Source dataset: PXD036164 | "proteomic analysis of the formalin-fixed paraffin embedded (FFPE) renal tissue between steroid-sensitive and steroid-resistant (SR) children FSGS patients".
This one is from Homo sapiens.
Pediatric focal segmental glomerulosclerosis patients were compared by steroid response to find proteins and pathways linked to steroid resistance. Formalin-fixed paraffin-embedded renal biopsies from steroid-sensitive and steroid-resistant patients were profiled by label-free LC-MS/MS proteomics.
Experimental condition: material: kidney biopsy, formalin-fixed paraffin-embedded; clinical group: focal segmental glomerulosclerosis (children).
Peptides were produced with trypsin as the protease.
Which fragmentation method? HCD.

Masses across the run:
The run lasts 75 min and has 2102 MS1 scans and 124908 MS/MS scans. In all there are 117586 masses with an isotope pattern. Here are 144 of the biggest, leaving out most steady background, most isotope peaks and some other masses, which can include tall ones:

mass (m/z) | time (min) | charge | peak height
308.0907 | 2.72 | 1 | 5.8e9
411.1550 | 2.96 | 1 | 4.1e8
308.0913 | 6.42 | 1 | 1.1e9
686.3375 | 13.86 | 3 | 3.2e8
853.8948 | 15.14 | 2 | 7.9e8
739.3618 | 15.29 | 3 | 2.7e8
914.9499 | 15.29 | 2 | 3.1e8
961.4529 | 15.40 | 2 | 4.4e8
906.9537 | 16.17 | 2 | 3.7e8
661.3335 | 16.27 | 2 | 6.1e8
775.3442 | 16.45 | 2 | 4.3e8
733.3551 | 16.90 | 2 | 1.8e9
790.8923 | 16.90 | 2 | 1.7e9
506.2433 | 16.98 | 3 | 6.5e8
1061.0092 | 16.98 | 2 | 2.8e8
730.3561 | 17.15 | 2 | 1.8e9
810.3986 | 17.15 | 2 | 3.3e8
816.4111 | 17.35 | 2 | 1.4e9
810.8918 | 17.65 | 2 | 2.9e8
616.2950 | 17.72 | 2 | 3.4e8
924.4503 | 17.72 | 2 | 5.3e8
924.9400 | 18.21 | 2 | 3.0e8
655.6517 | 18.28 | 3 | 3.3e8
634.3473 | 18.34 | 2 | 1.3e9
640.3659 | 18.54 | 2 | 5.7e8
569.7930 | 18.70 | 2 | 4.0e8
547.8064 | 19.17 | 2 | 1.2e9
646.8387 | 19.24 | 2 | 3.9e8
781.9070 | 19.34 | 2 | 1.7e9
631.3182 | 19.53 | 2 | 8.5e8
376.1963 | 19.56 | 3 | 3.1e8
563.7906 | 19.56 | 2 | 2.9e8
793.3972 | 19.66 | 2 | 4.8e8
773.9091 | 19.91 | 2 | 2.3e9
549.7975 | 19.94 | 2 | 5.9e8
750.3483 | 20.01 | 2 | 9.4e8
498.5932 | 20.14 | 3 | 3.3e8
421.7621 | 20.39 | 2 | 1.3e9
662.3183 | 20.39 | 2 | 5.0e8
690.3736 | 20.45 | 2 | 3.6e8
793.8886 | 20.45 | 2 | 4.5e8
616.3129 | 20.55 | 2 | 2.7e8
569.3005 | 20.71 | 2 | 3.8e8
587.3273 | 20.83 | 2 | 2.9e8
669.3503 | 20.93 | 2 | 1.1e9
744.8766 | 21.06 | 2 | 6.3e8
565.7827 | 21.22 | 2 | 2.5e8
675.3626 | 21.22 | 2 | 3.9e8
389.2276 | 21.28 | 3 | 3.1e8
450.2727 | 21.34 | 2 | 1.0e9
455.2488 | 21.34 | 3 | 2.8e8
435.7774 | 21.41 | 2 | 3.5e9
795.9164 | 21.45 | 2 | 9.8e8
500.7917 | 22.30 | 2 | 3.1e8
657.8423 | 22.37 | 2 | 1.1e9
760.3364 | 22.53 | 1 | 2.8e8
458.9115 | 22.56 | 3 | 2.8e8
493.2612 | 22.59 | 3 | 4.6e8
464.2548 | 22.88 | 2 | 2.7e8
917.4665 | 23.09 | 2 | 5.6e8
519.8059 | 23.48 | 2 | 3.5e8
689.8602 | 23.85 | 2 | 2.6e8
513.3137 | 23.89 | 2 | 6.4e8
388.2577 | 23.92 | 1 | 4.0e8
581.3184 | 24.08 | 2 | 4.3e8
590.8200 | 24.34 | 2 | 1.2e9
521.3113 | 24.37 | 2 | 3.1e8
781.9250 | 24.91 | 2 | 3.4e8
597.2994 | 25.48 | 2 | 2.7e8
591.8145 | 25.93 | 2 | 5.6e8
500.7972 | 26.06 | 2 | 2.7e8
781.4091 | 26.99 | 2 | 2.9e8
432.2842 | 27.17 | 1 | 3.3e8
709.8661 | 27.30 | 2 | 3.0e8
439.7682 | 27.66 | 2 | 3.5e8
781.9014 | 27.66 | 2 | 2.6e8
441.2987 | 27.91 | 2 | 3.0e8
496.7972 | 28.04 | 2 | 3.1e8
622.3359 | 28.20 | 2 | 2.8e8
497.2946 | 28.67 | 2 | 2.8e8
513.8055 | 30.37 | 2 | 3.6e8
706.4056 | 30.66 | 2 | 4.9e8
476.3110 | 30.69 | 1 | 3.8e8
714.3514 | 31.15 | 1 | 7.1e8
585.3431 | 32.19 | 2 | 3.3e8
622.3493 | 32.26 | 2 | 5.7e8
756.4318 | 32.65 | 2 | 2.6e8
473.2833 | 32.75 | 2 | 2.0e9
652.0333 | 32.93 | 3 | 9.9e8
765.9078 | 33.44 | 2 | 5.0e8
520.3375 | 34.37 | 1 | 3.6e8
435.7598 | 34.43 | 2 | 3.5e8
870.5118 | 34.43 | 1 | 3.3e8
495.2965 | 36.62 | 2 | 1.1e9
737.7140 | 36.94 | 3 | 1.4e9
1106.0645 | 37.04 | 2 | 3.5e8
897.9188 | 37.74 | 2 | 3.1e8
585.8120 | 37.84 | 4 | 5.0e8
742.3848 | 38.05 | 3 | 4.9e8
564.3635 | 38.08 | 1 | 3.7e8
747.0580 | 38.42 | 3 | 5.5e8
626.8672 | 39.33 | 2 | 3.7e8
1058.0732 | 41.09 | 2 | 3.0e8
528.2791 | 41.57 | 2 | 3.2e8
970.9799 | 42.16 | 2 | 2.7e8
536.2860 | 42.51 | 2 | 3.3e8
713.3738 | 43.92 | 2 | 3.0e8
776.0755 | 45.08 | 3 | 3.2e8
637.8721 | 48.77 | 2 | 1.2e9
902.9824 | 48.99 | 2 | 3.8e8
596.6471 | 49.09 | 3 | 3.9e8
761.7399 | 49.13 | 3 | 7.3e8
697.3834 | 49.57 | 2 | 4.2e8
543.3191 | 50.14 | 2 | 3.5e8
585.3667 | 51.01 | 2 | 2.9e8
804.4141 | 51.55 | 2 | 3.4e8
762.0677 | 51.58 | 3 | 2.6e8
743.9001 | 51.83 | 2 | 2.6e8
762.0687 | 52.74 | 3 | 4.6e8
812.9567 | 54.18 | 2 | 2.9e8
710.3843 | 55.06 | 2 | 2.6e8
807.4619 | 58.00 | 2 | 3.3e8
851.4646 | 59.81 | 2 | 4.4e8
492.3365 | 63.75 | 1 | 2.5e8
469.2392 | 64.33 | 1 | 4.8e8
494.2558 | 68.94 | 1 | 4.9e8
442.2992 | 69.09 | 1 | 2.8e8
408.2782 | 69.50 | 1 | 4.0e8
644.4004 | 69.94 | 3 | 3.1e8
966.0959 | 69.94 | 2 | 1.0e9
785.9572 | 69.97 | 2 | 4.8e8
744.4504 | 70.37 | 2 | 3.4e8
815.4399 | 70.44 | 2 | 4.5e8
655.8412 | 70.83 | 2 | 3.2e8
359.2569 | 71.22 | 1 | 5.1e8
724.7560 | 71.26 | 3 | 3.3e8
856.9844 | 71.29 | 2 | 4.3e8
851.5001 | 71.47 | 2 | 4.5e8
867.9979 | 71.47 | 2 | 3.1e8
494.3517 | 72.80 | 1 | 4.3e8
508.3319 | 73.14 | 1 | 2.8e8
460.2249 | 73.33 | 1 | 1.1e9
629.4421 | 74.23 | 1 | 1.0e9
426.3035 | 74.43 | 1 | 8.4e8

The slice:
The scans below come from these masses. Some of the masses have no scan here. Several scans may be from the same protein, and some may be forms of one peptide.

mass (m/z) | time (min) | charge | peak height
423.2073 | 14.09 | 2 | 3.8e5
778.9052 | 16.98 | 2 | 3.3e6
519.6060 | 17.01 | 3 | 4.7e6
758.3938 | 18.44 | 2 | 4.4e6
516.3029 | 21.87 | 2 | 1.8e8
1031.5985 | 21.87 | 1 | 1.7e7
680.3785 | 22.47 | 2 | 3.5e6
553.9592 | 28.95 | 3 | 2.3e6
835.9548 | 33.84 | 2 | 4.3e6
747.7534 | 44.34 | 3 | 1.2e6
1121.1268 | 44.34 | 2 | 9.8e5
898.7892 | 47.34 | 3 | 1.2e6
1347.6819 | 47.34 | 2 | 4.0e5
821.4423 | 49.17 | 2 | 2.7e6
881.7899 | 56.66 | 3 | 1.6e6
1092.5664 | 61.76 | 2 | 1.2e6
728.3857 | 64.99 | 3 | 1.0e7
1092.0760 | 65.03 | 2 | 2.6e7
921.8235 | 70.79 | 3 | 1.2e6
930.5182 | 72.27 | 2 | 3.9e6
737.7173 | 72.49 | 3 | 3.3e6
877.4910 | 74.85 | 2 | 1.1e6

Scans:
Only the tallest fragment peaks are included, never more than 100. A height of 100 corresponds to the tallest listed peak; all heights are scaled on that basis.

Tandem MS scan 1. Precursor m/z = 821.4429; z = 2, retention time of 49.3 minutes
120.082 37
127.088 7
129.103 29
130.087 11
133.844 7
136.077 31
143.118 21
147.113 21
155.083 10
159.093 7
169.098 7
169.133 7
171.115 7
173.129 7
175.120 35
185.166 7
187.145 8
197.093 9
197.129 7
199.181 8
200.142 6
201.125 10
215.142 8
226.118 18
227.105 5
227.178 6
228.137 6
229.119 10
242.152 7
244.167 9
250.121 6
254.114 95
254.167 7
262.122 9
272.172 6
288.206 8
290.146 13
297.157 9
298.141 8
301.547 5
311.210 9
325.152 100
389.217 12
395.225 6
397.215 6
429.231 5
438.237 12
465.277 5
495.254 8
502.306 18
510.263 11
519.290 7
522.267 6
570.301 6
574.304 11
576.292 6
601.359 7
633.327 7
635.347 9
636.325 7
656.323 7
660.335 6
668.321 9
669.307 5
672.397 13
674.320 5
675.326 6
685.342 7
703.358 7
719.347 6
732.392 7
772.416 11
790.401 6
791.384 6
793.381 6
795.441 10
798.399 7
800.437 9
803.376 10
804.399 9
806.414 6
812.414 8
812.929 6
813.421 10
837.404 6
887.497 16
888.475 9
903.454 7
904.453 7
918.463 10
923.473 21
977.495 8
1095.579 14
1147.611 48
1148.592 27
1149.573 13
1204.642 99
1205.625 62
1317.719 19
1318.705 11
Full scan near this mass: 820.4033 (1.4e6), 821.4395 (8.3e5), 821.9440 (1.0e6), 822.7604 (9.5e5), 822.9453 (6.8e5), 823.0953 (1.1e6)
Hits:
#1 [+27.9949]-APGAIGPYSQAVLVDR, 90%
Marked peaks: {"127.088": "int(PG-CO)", "136.077": "imm Y", "143.118": "int(IG-CO)", "155.083": "int(PG)", "169.098": "a2", "171.115": "int(IG)", "175.120": "y1", "197.093": "b2", "226.118": "a3", "242.152": "int(GAI)", "254.114": "b3", "290.146": "y2", "297.157": "a4", "325.152": "b4", "389.217": "y3", "438.237": "b5", "495.254": "b6", "502.306": "y4", "574.304": "y10^2", "601.359": "y5", "672.397": "y6", "812.414": "precursor-H2O^2", "812.929": "precursor-NH3^2", "887.497": "y8", "1147.611": "y10", "1204.642": "y11", "1317.719": "y12"}

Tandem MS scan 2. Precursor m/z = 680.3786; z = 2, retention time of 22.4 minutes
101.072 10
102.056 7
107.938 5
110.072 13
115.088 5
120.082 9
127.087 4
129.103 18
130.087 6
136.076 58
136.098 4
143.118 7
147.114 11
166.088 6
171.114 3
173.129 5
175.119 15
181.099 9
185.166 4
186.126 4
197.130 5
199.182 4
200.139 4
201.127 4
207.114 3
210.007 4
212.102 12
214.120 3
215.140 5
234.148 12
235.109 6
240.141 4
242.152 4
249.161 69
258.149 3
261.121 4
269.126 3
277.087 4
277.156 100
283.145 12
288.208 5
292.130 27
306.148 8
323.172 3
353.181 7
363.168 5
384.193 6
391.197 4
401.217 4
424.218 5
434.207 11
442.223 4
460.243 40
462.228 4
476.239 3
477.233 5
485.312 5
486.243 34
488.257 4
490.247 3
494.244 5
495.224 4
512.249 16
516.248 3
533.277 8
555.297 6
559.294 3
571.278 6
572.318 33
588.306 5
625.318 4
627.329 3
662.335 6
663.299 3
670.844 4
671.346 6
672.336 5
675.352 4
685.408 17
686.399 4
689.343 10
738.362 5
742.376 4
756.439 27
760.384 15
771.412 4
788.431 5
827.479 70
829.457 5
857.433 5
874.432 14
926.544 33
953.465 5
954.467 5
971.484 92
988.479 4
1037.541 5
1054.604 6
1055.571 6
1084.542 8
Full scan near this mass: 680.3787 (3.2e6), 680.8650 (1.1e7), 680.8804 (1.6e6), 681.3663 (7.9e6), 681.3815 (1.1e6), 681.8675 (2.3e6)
Hits:
#1 AAYQVAALPK[+27.9949]GSR, 90%
Marked peaks: {"101.072": "imm Q", "115.088": "a2", "136.076": "imm Y", "175.119": "y1", "242.152": "int(VAA)", "306.148": "b3", "363.168": "int(AYQ)", "391.197": "int(YQV)", "434.207": "b4", "516.248": "b5-NH3", "533.277": "b5", "555.297": "y5-NH3", "572.318": "y5", "675.352": "b7", "685.408": "y6", "756.439": "y7", "771.412": "b8-NH3", "788.431": "b8", "827.479": "y8", "926.544": "y9", "1054.604": "y10"}

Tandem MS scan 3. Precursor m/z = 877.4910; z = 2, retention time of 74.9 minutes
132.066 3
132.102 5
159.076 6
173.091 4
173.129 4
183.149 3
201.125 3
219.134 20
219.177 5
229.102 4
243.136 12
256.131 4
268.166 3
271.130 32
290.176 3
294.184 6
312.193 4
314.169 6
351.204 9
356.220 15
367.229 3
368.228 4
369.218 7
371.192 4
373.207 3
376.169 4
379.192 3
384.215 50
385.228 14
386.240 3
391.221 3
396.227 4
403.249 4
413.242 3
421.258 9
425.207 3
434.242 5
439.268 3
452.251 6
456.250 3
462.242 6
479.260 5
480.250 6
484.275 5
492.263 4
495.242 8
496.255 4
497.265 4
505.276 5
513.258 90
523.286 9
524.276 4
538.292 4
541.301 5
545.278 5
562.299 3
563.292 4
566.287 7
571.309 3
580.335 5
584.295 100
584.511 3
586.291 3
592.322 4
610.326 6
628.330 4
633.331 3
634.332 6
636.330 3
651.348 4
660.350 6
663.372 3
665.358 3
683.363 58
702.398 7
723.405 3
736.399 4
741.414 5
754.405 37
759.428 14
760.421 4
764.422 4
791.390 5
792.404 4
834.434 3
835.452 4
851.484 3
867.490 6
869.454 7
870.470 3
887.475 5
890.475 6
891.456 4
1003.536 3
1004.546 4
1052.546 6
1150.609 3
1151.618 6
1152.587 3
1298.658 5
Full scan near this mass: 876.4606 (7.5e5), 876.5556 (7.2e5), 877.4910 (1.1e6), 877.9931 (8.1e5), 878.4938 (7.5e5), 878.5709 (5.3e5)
Hits:
#1 [+27.9949]-IEIEAVAIQGPLTTASL, 90%
Marked peaks: {"132.102": "y1", "159.076": "int(AS)", "173.091": "int(TA)", "201.125": "y2-H2O", "219.134": "y2", "243.136": "a2", "268.166": "int(GPL)", "271.130": "b2", "290.176": "y3", "294.184": "int(PLT-H2O)", "312.193": "int(PLT)", "314.169": "int(IEA)", "356.220": "a3", "371.192": "int(EAVA)", "373.207": "y4-H2O", "384.215": "b3", "391.221": "y4", "396.227": "int(IQGP)", "413.242": "int(IEAV)", "484.275": "int(PLTTA)", "492.263": "y5", "495.242": "b4-H2O", "513.258": "b4", "566.287": "b5-H2O", "571.309": "int(PLTTAS)", "584.295": "b5", "665.358": "b6-H2O", "683.363": "b6", "702.398": "y7", "736.399": "b7-H2O", "741.414": "y8-H2O", "754.405": "b7", "759.428": "y8", "867.490": "b8", "870.470": "y9-NH3", "887.475": "y9", "1052.546": "b10"}

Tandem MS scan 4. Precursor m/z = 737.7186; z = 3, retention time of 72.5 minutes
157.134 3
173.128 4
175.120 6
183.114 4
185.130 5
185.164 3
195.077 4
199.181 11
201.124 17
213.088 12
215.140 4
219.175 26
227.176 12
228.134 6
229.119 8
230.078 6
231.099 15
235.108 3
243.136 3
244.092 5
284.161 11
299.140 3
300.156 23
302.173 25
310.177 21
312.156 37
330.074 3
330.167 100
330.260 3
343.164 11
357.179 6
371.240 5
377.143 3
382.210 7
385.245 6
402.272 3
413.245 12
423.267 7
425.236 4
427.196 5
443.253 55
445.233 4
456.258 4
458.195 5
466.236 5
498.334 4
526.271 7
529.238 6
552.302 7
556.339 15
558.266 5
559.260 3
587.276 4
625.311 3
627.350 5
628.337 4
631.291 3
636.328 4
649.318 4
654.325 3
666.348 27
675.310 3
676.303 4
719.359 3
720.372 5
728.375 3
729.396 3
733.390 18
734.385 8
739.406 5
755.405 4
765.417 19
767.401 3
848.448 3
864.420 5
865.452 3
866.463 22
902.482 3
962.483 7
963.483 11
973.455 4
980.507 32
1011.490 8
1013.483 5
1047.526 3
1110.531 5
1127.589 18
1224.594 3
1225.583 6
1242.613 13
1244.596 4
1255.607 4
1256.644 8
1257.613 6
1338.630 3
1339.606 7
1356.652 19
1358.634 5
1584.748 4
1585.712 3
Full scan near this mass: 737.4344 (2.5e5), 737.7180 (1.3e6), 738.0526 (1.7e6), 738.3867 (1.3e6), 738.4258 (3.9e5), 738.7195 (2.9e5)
Hits:
#1 [+27.9949]-TTVLLADINDFNTVNEIYK, 90%
Marked peaks: {"157.134": "int(LA-CO)", "173.128": "int(TV-CO)", "183.114": "int(TV-H2O)", "185.130": "int(LA)", "199.181": "int(LL-CO)", "201.124": "int(TV)", "213.088": "b2-H2O", "215.140": "int(EI-CO)", "227.176": "int(LL)", "228.134": "int(IN)", "229.119": "int(DI)", "230.078": "int(ND)", "231.099": "b2", "243.136": "int(EI)", "244.092": "int(NE)", "300.156": "int(LAD)", "302.173": "a3", "310.177": "y2", "312.156": "b3-H2O", "330.167": "b3", "343.164": "int(DIN)", "357.179": "int(NEI)", "423.267": "y3", "425.236": "b4-H2O", "443.253": "b4", "552.302": "y4", "556.339": "b5", "649.318": "y5-NH3", "666.348": "y5", "765.417": "y6", "848.448": "y7-H2O", "866.463": "y7", "962.483": "y8-H2O", "963.483": "y8-NH3", "980.507": "y8", "1127.589": "y9", "1224.594": "y10-H2O", "1225.583": "y10-NH3", "1242.613": "y10", "1338.630": "y11-H2O", "1339.606": "y11-NH3", "1356.652": "y11", "1584.748": "y13"}

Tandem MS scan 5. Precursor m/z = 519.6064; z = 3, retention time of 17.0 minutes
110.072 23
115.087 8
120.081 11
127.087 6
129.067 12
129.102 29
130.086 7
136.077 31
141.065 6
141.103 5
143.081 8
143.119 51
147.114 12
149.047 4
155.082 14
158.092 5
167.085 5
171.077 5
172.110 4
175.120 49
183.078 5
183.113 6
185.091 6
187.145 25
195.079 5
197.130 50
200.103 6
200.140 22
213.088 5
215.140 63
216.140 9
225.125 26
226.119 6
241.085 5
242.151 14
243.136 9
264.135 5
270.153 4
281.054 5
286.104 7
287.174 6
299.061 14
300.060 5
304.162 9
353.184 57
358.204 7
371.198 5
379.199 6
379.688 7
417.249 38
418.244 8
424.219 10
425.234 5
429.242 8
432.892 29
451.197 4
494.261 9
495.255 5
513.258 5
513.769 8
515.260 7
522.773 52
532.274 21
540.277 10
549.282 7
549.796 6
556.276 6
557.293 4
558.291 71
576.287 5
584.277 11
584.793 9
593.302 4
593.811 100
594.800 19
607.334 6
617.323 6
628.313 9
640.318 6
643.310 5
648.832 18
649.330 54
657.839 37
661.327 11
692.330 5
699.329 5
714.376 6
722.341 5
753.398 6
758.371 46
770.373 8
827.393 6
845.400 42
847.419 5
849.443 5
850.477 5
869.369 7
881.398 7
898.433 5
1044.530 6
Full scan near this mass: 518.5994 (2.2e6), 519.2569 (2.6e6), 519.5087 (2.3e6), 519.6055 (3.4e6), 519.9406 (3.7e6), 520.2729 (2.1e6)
Hits:
#1 ELQAAGK[+14.0157]SPEDLER, 90%
Marked peaks: {"115.087": "int(AA-CO)", "129.067": "int(AG)", "143.081": "int(AA)", "158.092": "y1-NH3", "172.110": "int(QA-CO)", "175.120": "y1", "185.091": "int(SP)", "200.103": "int(QA)", "200.140": "int(GK[+14.0157])", "215.140": "a2", "225.125": "b2-H2O", "242.151": "int(LQ)", "243.136": "b2", "287.174": "int(GK[+14.0157]S)", "304.162": "y2", "353.184": "b3-H2O", "371.198": "b3", "379.688": "y6^2", "417.249": "y3", "424.219": "b4-H2O", "494.261": "y8^2", "495.255": "b5-H2O", "513.769": "y9-H2O^2", "522.773": "y9^2", "532.274": "y4", "549.282": "y10-H2O^2", "558.291": "y10^2", "593.811": "y11^2", "643.310": "y5-H2O", "648.832": "y12-H2O^2", "649.330": "y12-NH3^2", "657.839": "y12^2", "661.327": "y5", "714.376": "y13^2", "758.371": "y6", "827.393": "y7-H2O", "845.400": "y7", "1044.530": "y9"}

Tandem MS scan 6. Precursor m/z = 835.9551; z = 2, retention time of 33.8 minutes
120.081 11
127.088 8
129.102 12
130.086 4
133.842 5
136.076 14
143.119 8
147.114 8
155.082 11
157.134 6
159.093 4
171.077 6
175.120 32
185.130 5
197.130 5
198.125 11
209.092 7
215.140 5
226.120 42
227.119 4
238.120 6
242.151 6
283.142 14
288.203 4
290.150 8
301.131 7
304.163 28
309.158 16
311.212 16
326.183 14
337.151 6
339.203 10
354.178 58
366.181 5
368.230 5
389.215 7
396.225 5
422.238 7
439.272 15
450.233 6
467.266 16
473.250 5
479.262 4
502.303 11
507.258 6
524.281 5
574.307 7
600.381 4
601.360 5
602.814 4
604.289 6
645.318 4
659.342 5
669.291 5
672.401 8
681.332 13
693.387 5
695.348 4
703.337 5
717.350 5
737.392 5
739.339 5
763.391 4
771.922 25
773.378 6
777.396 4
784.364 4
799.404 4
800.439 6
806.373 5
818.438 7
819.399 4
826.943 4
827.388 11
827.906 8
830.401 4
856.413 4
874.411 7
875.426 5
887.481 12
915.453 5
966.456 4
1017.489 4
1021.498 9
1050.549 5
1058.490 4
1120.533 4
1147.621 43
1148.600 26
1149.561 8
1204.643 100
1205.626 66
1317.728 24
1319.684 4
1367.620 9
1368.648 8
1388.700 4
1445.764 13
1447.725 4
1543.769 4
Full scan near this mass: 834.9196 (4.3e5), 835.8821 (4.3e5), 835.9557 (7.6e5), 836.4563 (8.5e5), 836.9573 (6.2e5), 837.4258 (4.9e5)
Hits:
#1 [+57.0215]-APGAIGPYSQAVLVDR, 35%
#2 something unlisted, 65%
Marked peaks: {"127.088": "int(PG-CO)", "136.076": "imm Y", "155.082": "int(PG)", "157.134": "int(AI-CO)", "175.120": "y1", "185.130": "int(AI)", "198.125": "a2", "226.120": "b2", "242.151": "int(GAI)", "283.142": "b3", "290.150": "y2", "326.183": "a4", "339.203": "int(PGAI)", "354.178": "b4", "389.215": "y3", "396.225": "int(PGAIG)", "467.266": "b5", "502.303": "y4", "524.281": "b6", "574.307": "y10^2", "601.360": "y5", "602.814": "y11^2", "672.401": "y6", "763.391": "y15-NH3^2", "771.922": "y15^2", "826.943": "precursor-H2O^2", "887.481": "y8", "1050.549": "y9", "1147.621": "y10", "1204.643": "y11", "1317.728": "y12", "1445.764": "y14"}

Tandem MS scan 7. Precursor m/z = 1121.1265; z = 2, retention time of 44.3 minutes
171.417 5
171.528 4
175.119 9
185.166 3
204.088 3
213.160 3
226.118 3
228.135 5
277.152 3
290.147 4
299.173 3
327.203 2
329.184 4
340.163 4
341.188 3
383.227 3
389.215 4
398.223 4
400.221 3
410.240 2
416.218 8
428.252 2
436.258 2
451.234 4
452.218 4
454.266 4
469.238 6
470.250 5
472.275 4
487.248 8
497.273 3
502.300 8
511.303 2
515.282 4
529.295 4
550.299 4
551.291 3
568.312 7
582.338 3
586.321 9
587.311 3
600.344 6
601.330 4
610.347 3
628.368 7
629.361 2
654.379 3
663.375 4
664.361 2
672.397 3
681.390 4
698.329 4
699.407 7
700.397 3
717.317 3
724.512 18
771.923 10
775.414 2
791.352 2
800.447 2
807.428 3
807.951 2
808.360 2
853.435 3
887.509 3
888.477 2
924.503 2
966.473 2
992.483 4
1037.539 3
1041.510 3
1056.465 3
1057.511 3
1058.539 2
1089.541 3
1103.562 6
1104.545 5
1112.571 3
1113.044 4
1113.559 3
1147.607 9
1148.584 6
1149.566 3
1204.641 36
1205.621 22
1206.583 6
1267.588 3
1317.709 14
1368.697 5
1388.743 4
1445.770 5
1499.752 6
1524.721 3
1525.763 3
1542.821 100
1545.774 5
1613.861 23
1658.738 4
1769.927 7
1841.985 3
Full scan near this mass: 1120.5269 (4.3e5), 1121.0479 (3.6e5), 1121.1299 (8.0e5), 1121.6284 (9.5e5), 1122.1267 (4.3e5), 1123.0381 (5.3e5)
Against scan 1, the neutral mass is about 599.37 Da heavier. Recurring here: scan 1's y2, y3, y4, y6, y8, y10, y11 and y12. Shifted by that mass: scan 1's b4 to 924.503 (b10 here).
Hits:
#1 VISTAK[+27.9949]APGAIGPYSQAVLVDR, 90%
Marked peaks: {"175.119": "y1", "185.166": "a2", "213.160": "b2", "226.118": "int(APG)", "228.135": "int(AK[+27.9949])", "290.147": "y2", "299.173": "int(AK[+27.9949]A)", "329.184": "int(TAK[+27.9949])", "383.227": "b4-H2O", "389.215": "y3", "400.221": "int(TAK[+27.9949]A)", "454.266": "b5-H2O", "472.275": "b5", "502.300": "y4", "610.347": "b6-H2O", "628.368": "b6", "672.397": "y6", "681.390": "b7-H2O", "699.407": "b7", "771.923": "y15^2", "800.447": "y7", "807.428": "y16^2", "887.509": "y8", "924.503": "b10", "1147.607": "y10", "1204.641": "y11", "1317.709": "y12", "1388.743": "y13", "1445.770": "y14", "1542.821": "y15", "1613.861": "y16", "1769.927": "y17"}

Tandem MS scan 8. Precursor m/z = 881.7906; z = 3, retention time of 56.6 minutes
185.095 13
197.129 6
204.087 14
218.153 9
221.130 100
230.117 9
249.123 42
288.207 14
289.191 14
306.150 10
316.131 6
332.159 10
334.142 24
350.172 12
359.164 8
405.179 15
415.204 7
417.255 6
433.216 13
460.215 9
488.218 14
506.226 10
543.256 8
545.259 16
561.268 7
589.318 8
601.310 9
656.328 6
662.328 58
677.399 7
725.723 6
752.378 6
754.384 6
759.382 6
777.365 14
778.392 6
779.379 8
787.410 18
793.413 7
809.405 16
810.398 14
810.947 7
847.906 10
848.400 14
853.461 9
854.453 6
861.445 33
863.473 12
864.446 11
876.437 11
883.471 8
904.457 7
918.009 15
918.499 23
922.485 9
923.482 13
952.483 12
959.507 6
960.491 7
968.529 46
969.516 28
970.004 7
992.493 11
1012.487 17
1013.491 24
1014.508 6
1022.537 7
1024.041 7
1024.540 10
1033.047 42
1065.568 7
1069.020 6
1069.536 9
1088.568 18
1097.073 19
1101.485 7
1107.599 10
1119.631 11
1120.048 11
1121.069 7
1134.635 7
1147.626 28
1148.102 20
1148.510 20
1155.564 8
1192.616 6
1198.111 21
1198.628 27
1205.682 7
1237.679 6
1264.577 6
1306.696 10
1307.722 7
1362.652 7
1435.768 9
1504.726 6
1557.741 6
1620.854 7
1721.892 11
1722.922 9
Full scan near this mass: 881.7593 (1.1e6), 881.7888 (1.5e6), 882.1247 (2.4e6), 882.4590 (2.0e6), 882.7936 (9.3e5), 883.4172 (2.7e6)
Hits:
#1 TFTTQETITNAETAK[+14.0157]EWFLQAAK, 65%
#2 TFTTQETITNAETAKE[+14.0157]WFLQAAK, 25%
The doubt is over which residue is modified.
Marked peaks, taking the likeliest candidate: {"218.153": "y2", "221.130": "a2", "249.123": "b2", "289.191": "y3", "332.159": "b3-H2O", "350.172": "b3", "433.216": "b4-H2O", "561.268": "b5-H2O", "677.399": "y6", "861.445": "y15^2", "863.473": "y7", "904.457": "b8-H2O", "959.507": "y17-H2O^2", "968.529": "y17^2", "1024.041": "y18-H2O^2", "1024.540": "y18-NH3^2", "1033.047": "y18^2", "1088.568": "y19-NH3^2", "1097.073": "y19^2", "1134.635": "y9", "1198.111": "y21^2", "1205.682": "y10", "1306.696": "y11", "1435.768": "y12", "1620.854": "y14", "1721.892": "y15"}

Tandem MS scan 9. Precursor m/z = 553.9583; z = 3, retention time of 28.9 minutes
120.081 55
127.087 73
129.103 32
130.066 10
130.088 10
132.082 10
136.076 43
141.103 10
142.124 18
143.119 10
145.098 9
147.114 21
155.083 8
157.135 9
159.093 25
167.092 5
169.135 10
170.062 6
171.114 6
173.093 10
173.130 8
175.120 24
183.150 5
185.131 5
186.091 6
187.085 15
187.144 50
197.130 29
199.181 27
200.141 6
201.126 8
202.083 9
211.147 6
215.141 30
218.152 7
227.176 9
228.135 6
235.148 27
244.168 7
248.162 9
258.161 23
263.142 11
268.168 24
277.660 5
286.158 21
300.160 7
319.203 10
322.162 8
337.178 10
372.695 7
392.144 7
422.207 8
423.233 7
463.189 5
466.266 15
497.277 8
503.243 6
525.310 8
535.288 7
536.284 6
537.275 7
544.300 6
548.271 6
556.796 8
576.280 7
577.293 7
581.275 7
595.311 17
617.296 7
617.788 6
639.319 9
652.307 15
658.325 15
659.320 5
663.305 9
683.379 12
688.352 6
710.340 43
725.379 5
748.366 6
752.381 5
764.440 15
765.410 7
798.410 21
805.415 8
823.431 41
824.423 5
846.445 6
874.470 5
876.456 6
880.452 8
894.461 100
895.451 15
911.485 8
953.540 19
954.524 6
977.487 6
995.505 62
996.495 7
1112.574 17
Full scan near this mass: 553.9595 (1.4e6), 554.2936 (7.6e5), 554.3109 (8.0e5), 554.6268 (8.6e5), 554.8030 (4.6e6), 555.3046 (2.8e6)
Hits:
#1 VWYVSNIDGTH[+57.0215]IAK, 70%
#2 something unlisted, 30%
Marked peaks: {"129.103": "y1-H2O", "130.088": "y1-NH3", "136.076": "imm Y", "147.114": "y1", "159.093": "imm W", "200.141": "y2-H2O", "201.126": "y2-NH3", "218.152": "y2", "258.161": "a2", "286.158": "b2", "525.310": "y4", "548.271": "precursor-NH3^3", "556.796": "y10^2", "683.379": "y6", "748.366": "b13-H2O^2", "798.410": "y7", "894.461": "y8-NH3", "911.485": "y8", "977.487": "b8", "1112.574": "y10"}

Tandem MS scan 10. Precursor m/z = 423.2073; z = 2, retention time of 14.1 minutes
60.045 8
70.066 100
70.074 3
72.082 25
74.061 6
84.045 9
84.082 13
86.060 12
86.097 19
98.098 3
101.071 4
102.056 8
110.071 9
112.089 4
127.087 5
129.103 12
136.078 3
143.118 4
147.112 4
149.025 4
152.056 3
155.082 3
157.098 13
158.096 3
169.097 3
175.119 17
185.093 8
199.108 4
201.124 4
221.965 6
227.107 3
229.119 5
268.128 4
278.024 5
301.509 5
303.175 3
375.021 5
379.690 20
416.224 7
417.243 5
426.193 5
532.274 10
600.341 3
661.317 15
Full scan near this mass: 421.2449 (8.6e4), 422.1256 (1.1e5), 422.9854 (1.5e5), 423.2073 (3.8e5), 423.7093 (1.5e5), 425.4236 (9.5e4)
Against scan 5, the neutral mass is about 711.40 Da lighter. The peaks in common include that scan's y1, y3, y4, y5 and y6^2.
Hits:
#1 SPEDLER, 95%
Marked peaks: {"60.045": "a1", "70.066": "imm P", "84.045": "imm E-H2O", "86.097": "imm L/I", "102.056": "imm E", "112.089": "imm R-NH3", "157.098": "a2", "175.119": "y1", "185.093": "b2", "201.124": "int(DL-CO)", "229.119": "int(DL)", "379.690": "y6^2", "417.243": "y3", "532.274": "y4", "661.317": "y5"}

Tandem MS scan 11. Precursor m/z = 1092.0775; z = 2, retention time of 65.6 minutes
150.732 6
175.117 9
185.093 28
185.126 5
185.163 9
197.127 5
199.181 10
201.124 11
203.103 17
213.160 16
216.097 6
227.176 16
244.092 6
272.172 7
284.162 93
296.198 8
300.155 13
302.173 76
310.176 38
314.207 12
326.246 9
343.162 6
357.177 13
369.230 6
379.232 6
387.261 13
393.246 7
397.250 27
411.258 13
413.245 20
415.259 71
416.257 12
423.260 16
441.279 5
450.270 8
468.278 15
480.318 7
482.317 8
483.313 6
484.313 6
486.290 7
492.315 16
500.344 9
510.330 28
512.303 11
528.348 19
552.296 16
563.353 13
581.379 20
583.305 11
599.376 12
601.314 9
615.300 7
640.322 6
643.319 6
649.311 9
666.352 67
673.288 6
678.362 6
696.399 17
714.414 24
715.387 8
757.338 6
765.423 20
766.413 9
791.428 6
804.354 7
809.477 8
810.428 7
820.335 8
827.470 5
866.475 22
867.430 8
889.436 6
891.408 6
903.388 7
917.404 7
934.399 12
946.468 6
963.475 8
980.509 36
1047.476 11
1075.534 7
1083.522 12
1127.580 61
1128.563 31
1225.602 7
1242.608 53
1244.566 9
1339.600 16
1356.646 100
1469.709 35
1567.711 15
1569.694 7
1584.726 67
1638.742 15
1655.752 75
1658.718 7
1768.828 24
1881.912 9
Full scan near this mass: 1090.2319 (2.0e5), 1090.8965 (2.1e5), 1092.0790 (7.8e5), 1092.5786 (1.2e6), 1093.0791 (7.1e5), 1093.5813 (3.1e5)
Against scan 4, this peptide measures about 27.99 Da lighter. Recurring here: that scan's y5, y6, y7, y8, y9, y10, y11 and y13. Shifted by that mass: that scan's b2 to 203.103, b3 to 302.173, b4 to 415.259, b5 to 528.348.
Hits:
#1 TTVLLADINDFNTVNEIYK, 99%
Marked peaks: {"185.093": "b2-H2O", "199.181": "int(LL-CO)", "201.124": "int(TV)", "203.103": "b2", "213.160": "int(VL)", "216.097": "int(NT)", "227.176": "int(LL)", "244.092": "int(NE)", "284.162": "b3-H2O", "296.198": "int(TVL-H2O)", "300.155": "int(LAD)", "302.173": "b3", "310.176": "y2", "314.207": "int(TVL)", "326.246": "int(VLL)", "343.162": "int(DIN)", "357.177": "int(NEI)", "387.261": "a4", "397.250": "b4-H2O", "413.245": "int(LLAD)", "415.259": "b4", "423.260": "y3", "500.344": "a5", "510.330": "b5-H2O", "528.348": "b5", "552.296": "y4", "599.376": "b6", "649.311": "y5-NH3", "666.352": "y5", "696.399": "b7-H2O", "714.414": "b7", "765.423": "y6", "809.477": "b8-H2O", "866.475": "y7", "963.475": "y8-NH3", "980.509": "y8", "1127.580": "y9", "1242.608": "y10", "1339.600": "y11-NH3", "1356.646": "y11", "1469.709": "y12", "1567.711": "y13-NH3", "1584.726": "y13", "1638.742": "y14-NH3"}

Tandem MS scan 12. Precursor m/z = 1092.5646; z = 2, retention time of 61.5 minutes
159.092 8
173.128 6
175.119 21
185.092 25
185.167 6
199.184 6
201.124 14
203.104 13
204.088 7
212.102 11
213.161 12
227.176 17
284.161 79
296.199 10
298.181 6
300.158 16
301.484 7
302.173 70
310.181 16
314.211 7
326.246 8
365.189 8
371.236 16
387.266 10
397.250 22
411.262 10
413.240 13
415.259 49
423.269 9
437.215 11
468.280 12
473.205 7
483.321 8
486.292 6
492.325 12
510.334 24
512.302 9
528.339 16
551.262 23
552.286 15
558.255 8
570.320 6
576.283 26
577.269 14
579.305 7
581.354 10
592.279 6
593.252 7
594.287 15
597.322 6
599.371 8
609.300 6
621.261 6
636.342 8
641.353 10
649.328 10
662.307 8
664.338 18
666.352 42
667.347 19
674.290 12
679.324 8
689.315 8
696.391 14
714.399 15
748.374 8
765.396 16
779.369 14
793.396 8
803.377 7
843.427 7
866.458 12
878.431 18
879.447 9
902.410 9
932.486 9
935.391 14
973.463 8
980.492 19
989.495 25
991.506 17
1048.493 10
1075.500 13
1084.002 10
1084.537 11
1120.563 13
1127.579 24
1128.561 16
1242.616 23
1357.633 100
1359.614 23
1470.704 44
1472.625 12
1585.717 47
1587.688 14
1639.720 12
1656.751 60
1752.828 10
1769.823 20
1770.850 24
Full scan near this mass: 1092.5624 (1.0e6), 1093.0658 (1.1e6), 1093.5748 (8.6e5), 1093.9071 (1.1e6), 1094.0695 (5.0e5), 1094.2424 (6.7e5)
Relative to scan 11, this peptide measures about 0.97 Da heavier. Recurring here: that scan's b6, b7, y2, y5, y7, y8, y9 and y10. Moved by the same mass: scan 11's y11 to 1357.633, y12 to 1470.704, y13 to 1585.717.
Hits:
#1 TTVLLADIN[+0.9840]DFNTVNEIYK, 98%
Marked peaks: {"173.128": "int(TV-CO)", "185.092": "b2-H2O", "185.167": "int(VL-CO)", "201.124": "int(TV)", "203.104": "b2", "213.161": "int(VL)", "227.176": "int(LL)", "284.161": "b3-H2O", "300.158": "int(LAD)", "302.173": "b3", "310.181": "y2", "326.246": "int(VLL)", "397.250": "b4-H2O", "413.240": "int(LLAD)", "415.259": "b4", "510.334": "b5-H2O", "528.339": "b5", "581.354": "b6-H2O", "599.371": "b6", "649.328": "y5-NH3", "666.352": "y5", "679.324": "y11^2", "696.391": "b7-H2O", "714.399": "b7", "748.374": "y6-NH3", "866.458": "y7", "980.492": "y8", "991.506": "y17^2", "1127.579": "y9", "1242.616": "y10", "1357.633": "y11", "1470.704": "y12", "1585.717": "y13", "1639.720": "y14-NH3", "1656.751": "y14", "1752.828": "y15-NH3"}

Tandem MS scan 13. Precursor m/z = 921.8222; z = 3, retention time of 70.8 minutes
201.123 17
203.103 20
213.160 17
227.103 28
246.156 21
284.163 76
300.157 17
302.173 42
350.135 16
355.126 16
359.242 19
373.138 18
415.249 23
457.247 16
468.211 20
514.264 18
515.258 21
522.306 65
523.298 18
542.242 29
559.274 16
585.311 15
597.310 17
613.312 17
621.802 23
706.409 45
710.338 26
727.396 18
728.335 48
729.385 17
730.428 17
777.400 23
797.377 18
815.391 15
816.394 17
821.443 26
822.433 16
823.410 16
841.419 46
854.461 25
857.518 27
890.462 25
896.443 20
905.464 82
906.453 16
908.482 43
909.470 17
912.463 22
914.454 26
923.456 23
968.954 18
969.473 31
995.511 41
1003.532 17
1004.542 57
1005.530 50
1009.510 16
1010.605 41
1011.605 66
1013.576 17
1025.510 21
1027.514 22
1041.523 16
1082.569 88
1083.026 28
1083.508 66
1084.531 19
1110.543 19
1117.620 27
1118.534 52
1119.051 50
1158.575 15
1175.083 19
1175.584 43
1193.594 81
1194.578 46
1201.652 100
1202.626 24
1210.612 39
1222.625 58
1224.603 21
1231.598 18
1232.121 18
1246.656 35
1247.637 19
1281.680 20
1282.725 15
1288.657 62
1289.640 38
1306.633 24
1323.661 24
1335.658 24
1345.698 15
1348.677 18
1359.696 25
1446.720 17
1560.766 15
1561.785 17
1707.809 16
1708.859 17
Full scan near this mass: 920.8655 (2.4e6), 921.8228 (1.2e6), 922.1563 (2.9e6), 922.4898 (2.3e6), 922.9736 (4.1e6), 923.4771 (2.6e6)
Against scan 11, the neutral mass is about 580.30 Da heavier. The peaks in common include scan 11's b2, b3 and b4. Moved by the same mass: scan 11's y2 to 890.462 (y6 here), y5 to 1246.656 (y9 here), y6 to 1345.698 (y10 here).
Hits:
#1 TTVLLADINDFNTVNEIYK[+14.0157]QYFK, 80%
#2 something unlisted, 20%
Marked peaks: {"203.103": "b2", "284.163": "b3-H2O", "302.173": "b3", "415.249": "b4", "457.247": "y3", "585.311": "y4", "727.396": "y5", "890.462": "y6", "968.954": "y15^2", "1025.510": "y16^2", "1083.026": "y17^2", "1118.534": "y18^2", "1175.083": "y19^2", "1175.584": "y19^2+i", "1222.625": "y20-H2O^2", "1246.656": "y9", "1345.698": "y10", "1560.766": "y12"}

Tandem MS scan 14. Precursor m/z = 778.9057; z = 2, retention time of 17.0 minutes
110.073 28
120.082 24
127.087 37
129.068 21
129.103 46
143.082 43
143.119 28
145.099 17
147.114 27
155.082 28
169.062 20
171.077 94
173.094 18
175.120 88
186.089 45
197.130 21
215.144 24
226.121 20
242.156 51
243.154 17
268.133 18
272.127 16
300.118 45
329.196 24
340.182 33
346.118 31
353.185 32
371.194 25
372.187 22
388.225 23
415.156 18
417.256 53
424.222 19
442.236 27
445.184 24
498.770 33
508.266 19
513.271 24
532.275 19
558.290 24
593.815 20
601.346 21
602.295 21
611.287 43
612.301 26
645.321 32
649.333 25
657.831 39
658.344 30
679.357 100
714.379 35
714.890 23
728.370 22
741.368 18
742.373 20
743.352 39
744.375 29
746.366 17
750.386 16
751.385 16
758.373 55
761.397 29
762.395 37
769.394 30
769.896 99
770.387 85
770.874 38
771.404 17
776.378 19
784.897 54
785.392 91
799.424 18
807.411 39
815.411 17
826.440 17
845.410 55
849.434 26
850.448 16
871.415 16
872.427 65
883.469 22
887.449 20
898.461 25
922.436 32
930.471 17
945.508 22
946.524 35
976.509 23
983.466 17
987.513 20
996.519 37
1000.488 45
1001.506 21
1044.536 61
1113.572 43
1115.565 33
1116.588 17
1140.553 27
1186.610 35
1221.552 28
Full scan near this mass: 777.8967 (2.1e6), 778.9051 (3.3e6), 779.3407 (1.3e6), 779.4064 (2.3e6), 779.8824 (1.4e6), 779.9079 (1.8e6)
Same neutral mass as scan 5, at another charge and at about the same time. Shared peaks include scan 5's y4, y6, y7, y9, y10^2, y11^2, y12^2 and y13^2.
Hits:
#1 ELQAAGK[+14.0157]SPEDLER, 90%
Marked peaks: {"175.120": "y1", "353.185": "b3-H2O", "371.194": "b3", "424.222": "b4-H2O", "442.236": "b4", "513.271": "b5", "532.275": "y4", "558.290": "y10^2", "593.815": "y11^2", "649.333": "y12-NH3^2", "657.831": "y12^2", "714.379": "y13^2", "758.373": "y6", "769.896": "precursor-H2O^2", "770.387": "precursor-NH3^2", "799.424": "b8", "845.410": "y7", "987.513": "y8", "1044.536": "y9", "1115.565": "y10", "1140.553": "b11", "1186.610": "y11"}

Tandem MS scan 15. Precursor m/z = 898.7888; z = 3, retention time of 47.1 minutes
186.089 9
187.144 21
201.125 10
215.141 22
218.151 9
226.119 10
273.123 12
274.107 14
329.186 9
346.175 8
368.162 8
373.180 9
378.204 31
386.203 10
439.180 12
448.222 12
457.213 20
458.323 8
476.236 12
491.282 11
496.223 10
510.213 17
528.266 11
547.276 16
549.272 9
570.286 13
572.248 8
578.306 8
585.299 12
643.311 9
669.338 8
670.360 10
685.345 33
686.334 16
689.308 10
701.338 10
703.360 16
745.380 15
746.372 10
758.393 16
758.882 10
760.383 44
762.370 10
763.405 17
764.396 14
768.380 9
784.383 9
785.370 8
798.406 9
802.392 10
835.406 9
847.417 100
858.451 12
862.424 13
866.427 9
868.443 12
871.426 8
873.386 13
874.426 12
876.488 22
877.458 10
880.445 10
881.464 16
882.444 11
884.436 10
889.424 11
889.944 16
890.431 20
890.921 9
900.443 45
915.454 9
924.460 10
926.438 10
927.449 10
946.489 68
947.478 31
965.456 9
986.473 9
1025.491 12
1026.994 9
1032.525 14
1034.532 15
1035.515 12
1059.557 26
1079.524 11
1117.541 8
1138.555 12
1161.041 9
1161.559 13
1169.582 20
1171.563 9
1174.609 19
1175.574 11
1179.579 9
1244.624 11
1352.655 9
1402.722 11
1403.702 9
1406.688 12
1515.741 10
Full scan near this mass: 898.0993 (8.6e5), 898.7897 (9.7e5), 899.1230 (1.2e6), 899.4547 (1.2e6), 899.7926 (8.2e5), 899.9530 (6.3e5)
Hits:
#1 TIYISGQIGMDPSSGQLVSGGVAEEAK, 99%
Marked peaks: {"187.144": "a2", "201.125": "y2-NH3", "215.141": "b2", "218.151": "y2", "273.123": "int(SGQ)", "329.186": "y3-H2O", "378.204": "b3", "386.203": "int(ISGQ)", "476.236": "y4", "491.282": "b4", "547.276": "y5", "570.286": "int(PSSGQL)", "685.345": "y7-H2O", "686.334": "y7-NH3", "701.338": "y15-NH3^2", "703.360": "y7", "745.380": "b7-H2O", "746.372": "b7-NH3", "758.393": "y16^2", "760.383": "y8", "763.405": "b7", "847.417": "y9", "876.488": "b8", "946.489": "y10", "1059.557": "y11", "1161.559": "b11-H2O", "1179.579": "b11", "1244.624": "y13", "1515.741": "y16"}

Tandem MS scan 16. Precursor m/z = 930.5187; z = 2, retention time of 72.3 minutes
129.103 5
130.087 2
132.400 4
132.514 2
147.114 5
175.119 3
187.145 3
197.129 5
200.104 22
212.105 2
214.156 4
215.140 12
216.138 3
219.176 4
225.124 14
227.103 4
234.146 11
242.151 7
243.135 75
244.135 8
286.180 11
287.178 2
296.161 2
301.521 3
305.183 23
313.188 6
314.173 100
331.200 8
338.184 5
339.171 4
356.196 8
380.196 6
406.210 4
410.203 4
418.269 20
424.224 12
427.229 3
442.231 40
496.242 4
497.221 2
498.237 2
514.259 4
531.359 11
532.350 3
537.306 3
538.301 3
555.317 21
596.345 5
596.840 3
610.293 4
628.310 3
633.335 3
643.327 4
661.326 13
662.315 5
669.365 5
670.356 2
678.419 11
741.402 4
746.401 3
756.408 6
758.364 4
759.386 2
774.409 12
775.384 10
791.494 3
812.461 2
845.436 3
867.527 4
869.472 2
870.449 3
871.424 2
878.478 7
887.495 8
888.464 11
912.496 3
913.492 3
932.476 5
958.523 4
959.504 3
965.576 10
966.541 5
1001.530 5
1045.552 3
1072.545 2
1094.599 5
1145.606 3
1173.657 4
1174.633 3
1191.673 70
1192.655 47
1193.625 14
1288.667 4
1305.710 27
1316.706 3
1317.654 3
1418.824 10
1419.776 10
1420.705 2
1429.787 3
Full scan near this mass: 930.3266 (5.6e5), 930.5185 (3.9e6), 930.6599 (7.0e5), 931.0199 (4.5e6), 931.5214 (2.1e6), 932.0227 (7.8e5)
Hits:
#1 [+27.9949]-TLAQLNPESSLFIIASK, 90%
Marked peaks: {"129.103": "y1-H2O", "130.087": "y1-NH3", "147.114": "y1", "200.104": "int(AQ)", "212.105": "int(NP)", "214.156": "int(QL-CO)", "215.140": "a2", "216.138": "y2-H2O", "225.124": "b2-H2O", "227.103": "int(PE)", "234.146": "y2", "242.151": "int(QL)", "243.135": "b2", "286.180": "a3", "287.178": "y3-H2O", "296.161": "b3-H2O", "305.183": "y3", "313.188": "int(LAQ)", "314.173": "b3", "356.196": "int(QLN)", "418.269": "y4", "424.224": "b4-H2O", "427.229": "int(AQLN)", "442.231": "b4", "531.359": "y5", "537.306": "b5-H2O", "555.317": "b5", "596.345": "y11^2", "661.326": "int(PESSLF)", "669.365": "b6", "678.419": "y6", "791.494": "y7", "965.576": "y9", "1094.599": "y10", "1173.657": "y11-H2O", "1174.633": "y11-NH3", "1191.673": "y11", "1288.667": "y12-NH3", "1305.710": "y12", "1418.824": "y13"}

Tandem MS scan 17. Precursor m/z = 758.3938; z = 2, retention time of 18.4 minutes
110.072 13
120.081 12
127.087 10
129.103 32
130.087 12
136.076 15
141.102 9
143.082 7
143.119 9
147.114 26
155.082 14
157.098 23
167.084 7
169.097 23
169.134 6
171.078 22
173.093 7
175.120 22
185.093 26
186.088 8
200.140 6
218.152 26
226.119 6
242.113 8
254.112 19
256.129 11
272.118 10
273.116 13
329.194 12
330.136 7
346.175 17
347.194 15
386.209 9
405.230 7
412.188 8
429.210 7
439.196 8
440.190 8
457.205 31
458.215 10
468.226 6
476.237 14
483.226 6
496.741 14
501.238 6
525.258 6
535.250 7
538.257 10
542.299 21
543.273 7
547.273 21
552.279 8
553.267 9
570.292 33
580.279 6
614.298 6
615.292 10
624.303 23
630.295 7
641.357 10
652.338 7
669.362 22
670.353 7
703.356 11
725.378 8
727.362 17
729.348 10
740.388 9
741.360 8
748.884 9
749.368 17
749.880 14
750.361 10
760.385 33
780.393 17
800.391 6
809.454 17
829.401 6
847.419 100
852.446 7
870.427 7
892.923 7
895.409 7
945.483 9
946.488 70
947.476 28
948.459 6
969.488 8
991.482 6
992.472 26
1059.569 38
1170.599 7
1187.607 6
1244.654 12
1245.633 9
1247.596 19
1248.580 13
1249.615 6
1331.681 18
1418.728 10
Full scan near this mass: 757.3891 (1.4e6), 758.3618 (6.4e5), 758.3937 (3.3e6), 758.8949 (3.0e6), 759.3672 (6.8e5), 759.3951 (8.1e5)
Against scan 15, this peptide measures about 1178.57 Da lighter. Recurring here: that scan's y2, y4, y5, y7, y8, y9, y10 and y11.
Hits:
#1 PSSGQLVSGGVAEEAK, 99%
Marked peaks: {"129.103": "y1-H2O", "130.087": "y1-NH3", "147.114": "y1", "157.098": "a2", "167.084": "b2-H2O", "185.093": "b2", "186.088": "int(GQ)", "200.140": "y2-H2O", "218.152": "y2", "254.112": "b3-H2O", "347.194": "y3", "429.210": "a5", "439.196": "b5-H2O", "457.205": "b5", "476.237": "y4", "542.299": "a6", "547.273": "y5", "552.279": "b6-H2O", "553.267": "b6-NH3", "570.292": "b6", "652.338": "b7-NH3", "669.362": "b7", "703.356": "y7", "749.880": "precursor-NH3^2", "760.385": "y8", "829.401": "y9-H2O", "847.419": "y9", "870.427": "b10", "946.488": "y10", "969.488": "b11", "1059.569": "y11", "1170.599": "y12-NH3", "1244.654": "y13", "1331.681": "y14", "1418.728": "y15"}

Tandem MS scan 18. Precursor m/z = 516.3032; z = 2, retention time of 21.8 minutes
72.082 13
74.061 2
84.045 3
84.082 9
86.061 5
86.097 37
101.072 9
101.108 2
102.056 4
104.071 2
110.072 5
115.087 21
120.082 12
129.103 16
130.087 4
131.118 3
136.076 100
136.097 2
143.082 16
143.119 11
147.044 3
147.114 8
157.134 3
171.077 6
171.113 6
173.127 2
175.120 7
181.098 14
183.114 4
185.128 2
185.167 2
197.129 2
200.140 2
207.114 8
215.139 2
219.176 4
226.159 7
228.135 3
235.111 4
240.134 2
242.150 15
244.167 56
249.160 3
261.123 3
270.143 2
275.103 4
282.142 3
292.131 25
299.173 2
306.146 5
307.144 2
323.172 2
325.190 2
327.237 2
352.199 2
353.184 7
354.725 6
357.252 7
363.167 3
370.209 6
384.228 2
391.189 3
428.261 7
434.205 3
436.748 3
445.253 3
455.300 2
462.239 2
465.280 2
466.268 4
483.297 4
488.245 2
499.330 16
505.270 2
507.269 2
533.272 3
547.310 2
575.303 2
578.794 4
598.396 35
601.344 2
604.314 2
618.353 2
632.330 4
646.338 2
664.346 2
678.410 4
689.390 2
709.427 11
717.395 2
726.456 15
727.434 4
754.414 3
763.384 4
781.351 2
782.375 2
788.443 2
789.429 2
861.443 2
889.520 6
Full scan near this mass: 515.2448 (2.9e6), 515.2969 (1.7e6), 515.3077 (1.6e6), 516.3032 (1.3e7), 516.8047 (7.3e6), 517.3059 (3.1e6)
Compared with scan 2, the neutral mass is about 328.15 Da lighter. The peaks in common include that scan's b3, b4 and b5. Shifted by that mass: scan 2's y5 to 244.167 (y2 here), y6 to 357.252 (y3 here), y8 to 499.330 (y5 here), y9 to 598.396 (y6 here), y10 to 726.456 (y7 here).
Hits:
#1 AAYQVAALPK, 99%
Marked peaks: {"72.082": "imm V", "84.045": "imm Q-NH3", "84.082": "imm K-NH3", "86.097": "imm L/I", "101.072": "imm Q", "101.108": "imm K", "115.087": "a2", "129.103": "y1-H2O", "130.087": "y1-NH3", "136.076": "imm Y", "143.082": "b2", "143.119": "int(VA-CO)", "147.114": "y1", "157.134": "int(AL-CO)", "171.113": "int(VA)", "185.128": "int(AL)", "200.140": "int(QV-CO)", "207.114": "int(AY-CO)", "226.159": "y2-H2O", "228.135": "int(QV)", "235.111": "int(AY)", "242.150": "int(VAA)", "244.167": "y2", "292.131": "int(YQ)", "299.173": "int(QVA)", "306.146": "b3", "357.252": "y3", "363.167": "int(AYQ)", "370.209": "int(QVAA)", "434.205": "b4", "436.748": "y8-NH3^2", "462.239": "int(AYQV)", "499.330": "y5", "533.272": "b5", "598.396": "y6", "604.314": "b6", "709.427": "y7-NH3", "726.456": "y7", "889.520": "y8"}

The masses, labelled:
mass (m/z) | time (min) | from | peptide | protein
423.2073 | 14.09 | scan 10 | SPEDLER | GPI (or a close relative)
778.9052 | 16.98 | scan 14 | ELQAAGK[+14.0157]SPEDLER | GPI
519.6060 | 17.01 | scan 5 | ELQAAGK[+14.0157]SPEDLER | GPI
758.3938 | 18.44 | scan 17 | PSSGQLVSGGVAEEAK | RIDA
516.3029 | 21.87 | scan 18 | AAYQVAALPK | RIDA
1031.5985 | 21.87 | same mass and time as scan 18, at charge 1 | AAYQVAALPK | RIDA
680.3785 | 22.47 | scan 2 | AAYQVAALPK[+27.9949]GSR | RIDA
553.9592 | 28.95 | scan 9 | VWYVSNIDGTH[+57.0215]IAK (uncertain) | GPI, if the peptide is right
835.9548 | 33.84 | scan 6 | [+57.0215]-APGAIGPYSQAVLVDR (only a guess) | RIDA, if the peptide is right
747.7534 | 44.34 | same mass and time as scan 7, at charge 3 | VISTAK[+27.9949]APGAIGPYSQAVLVDR | RIDA
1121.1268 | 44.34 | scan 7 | VISTAK[+27.9949]APGAIGPYSQAVLVDR | RIDA
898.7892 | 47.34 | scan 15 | TIYISGQIGMDPSSGQLVSGGVAEEAK | RIDA
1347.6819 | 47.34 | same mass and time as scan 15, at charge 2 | TIYISGQIGMDPSSGQLVSGGVAEEAK | RIDA
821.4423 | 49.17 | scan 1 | [+27.9949]-APGAIGPYSQAVLVDR | RIDA
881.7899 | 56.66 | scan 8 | TFTTQETITNAETAK[+14.0157]EWFLQAAK (site uncertain) | GPI
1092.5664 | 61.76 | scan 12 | TTVLLADIN[+0.9840]DFNTVNEIYK | RIDA
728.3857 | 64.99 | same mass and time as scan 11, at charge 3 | TTVLLADINDFNTVNEIYK | RIDA
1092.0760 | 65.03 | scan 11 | TTVLLADINDFNTVNEIYK | RIDA
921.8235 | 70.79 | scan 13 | TTVLLADINDFNTVNEIYK[+14.0157]QYFK (uncertain) | RIDA, if the peptide is right
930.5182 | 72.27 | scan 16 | [+27.9949]-TLAQLNPESSLFIIASK | GPI
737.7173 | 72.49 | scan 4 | [+27.9949]-TTVLLADINDFNTVNEIYK | RIDA
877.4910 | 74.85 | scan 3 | [+27.9949]-IEIEAVAIQGPLTTASL | RIDA

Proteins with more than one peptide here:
- Scans 1, 2, 3, 4, 7, 11, 12, 15, 17 and 18: 8 peptides of 2-iminobutanoate/2-iminopropanoate deaminase (RIDA, P52758). These scans cover residues 8-56, 79-97 and 108-137 of its 137 residues. Scans 6 and 13 may belong here too.
- Scans 5, 8, 10, 14 and 16: 4 peptides of Glucose-6-phosphate isomerase (GPI, P06744). These scans cover residues 195-234 and 448-461 of its 558 residues. 1 of the peptides could also come from a close relative. Scan 9 may belong here too.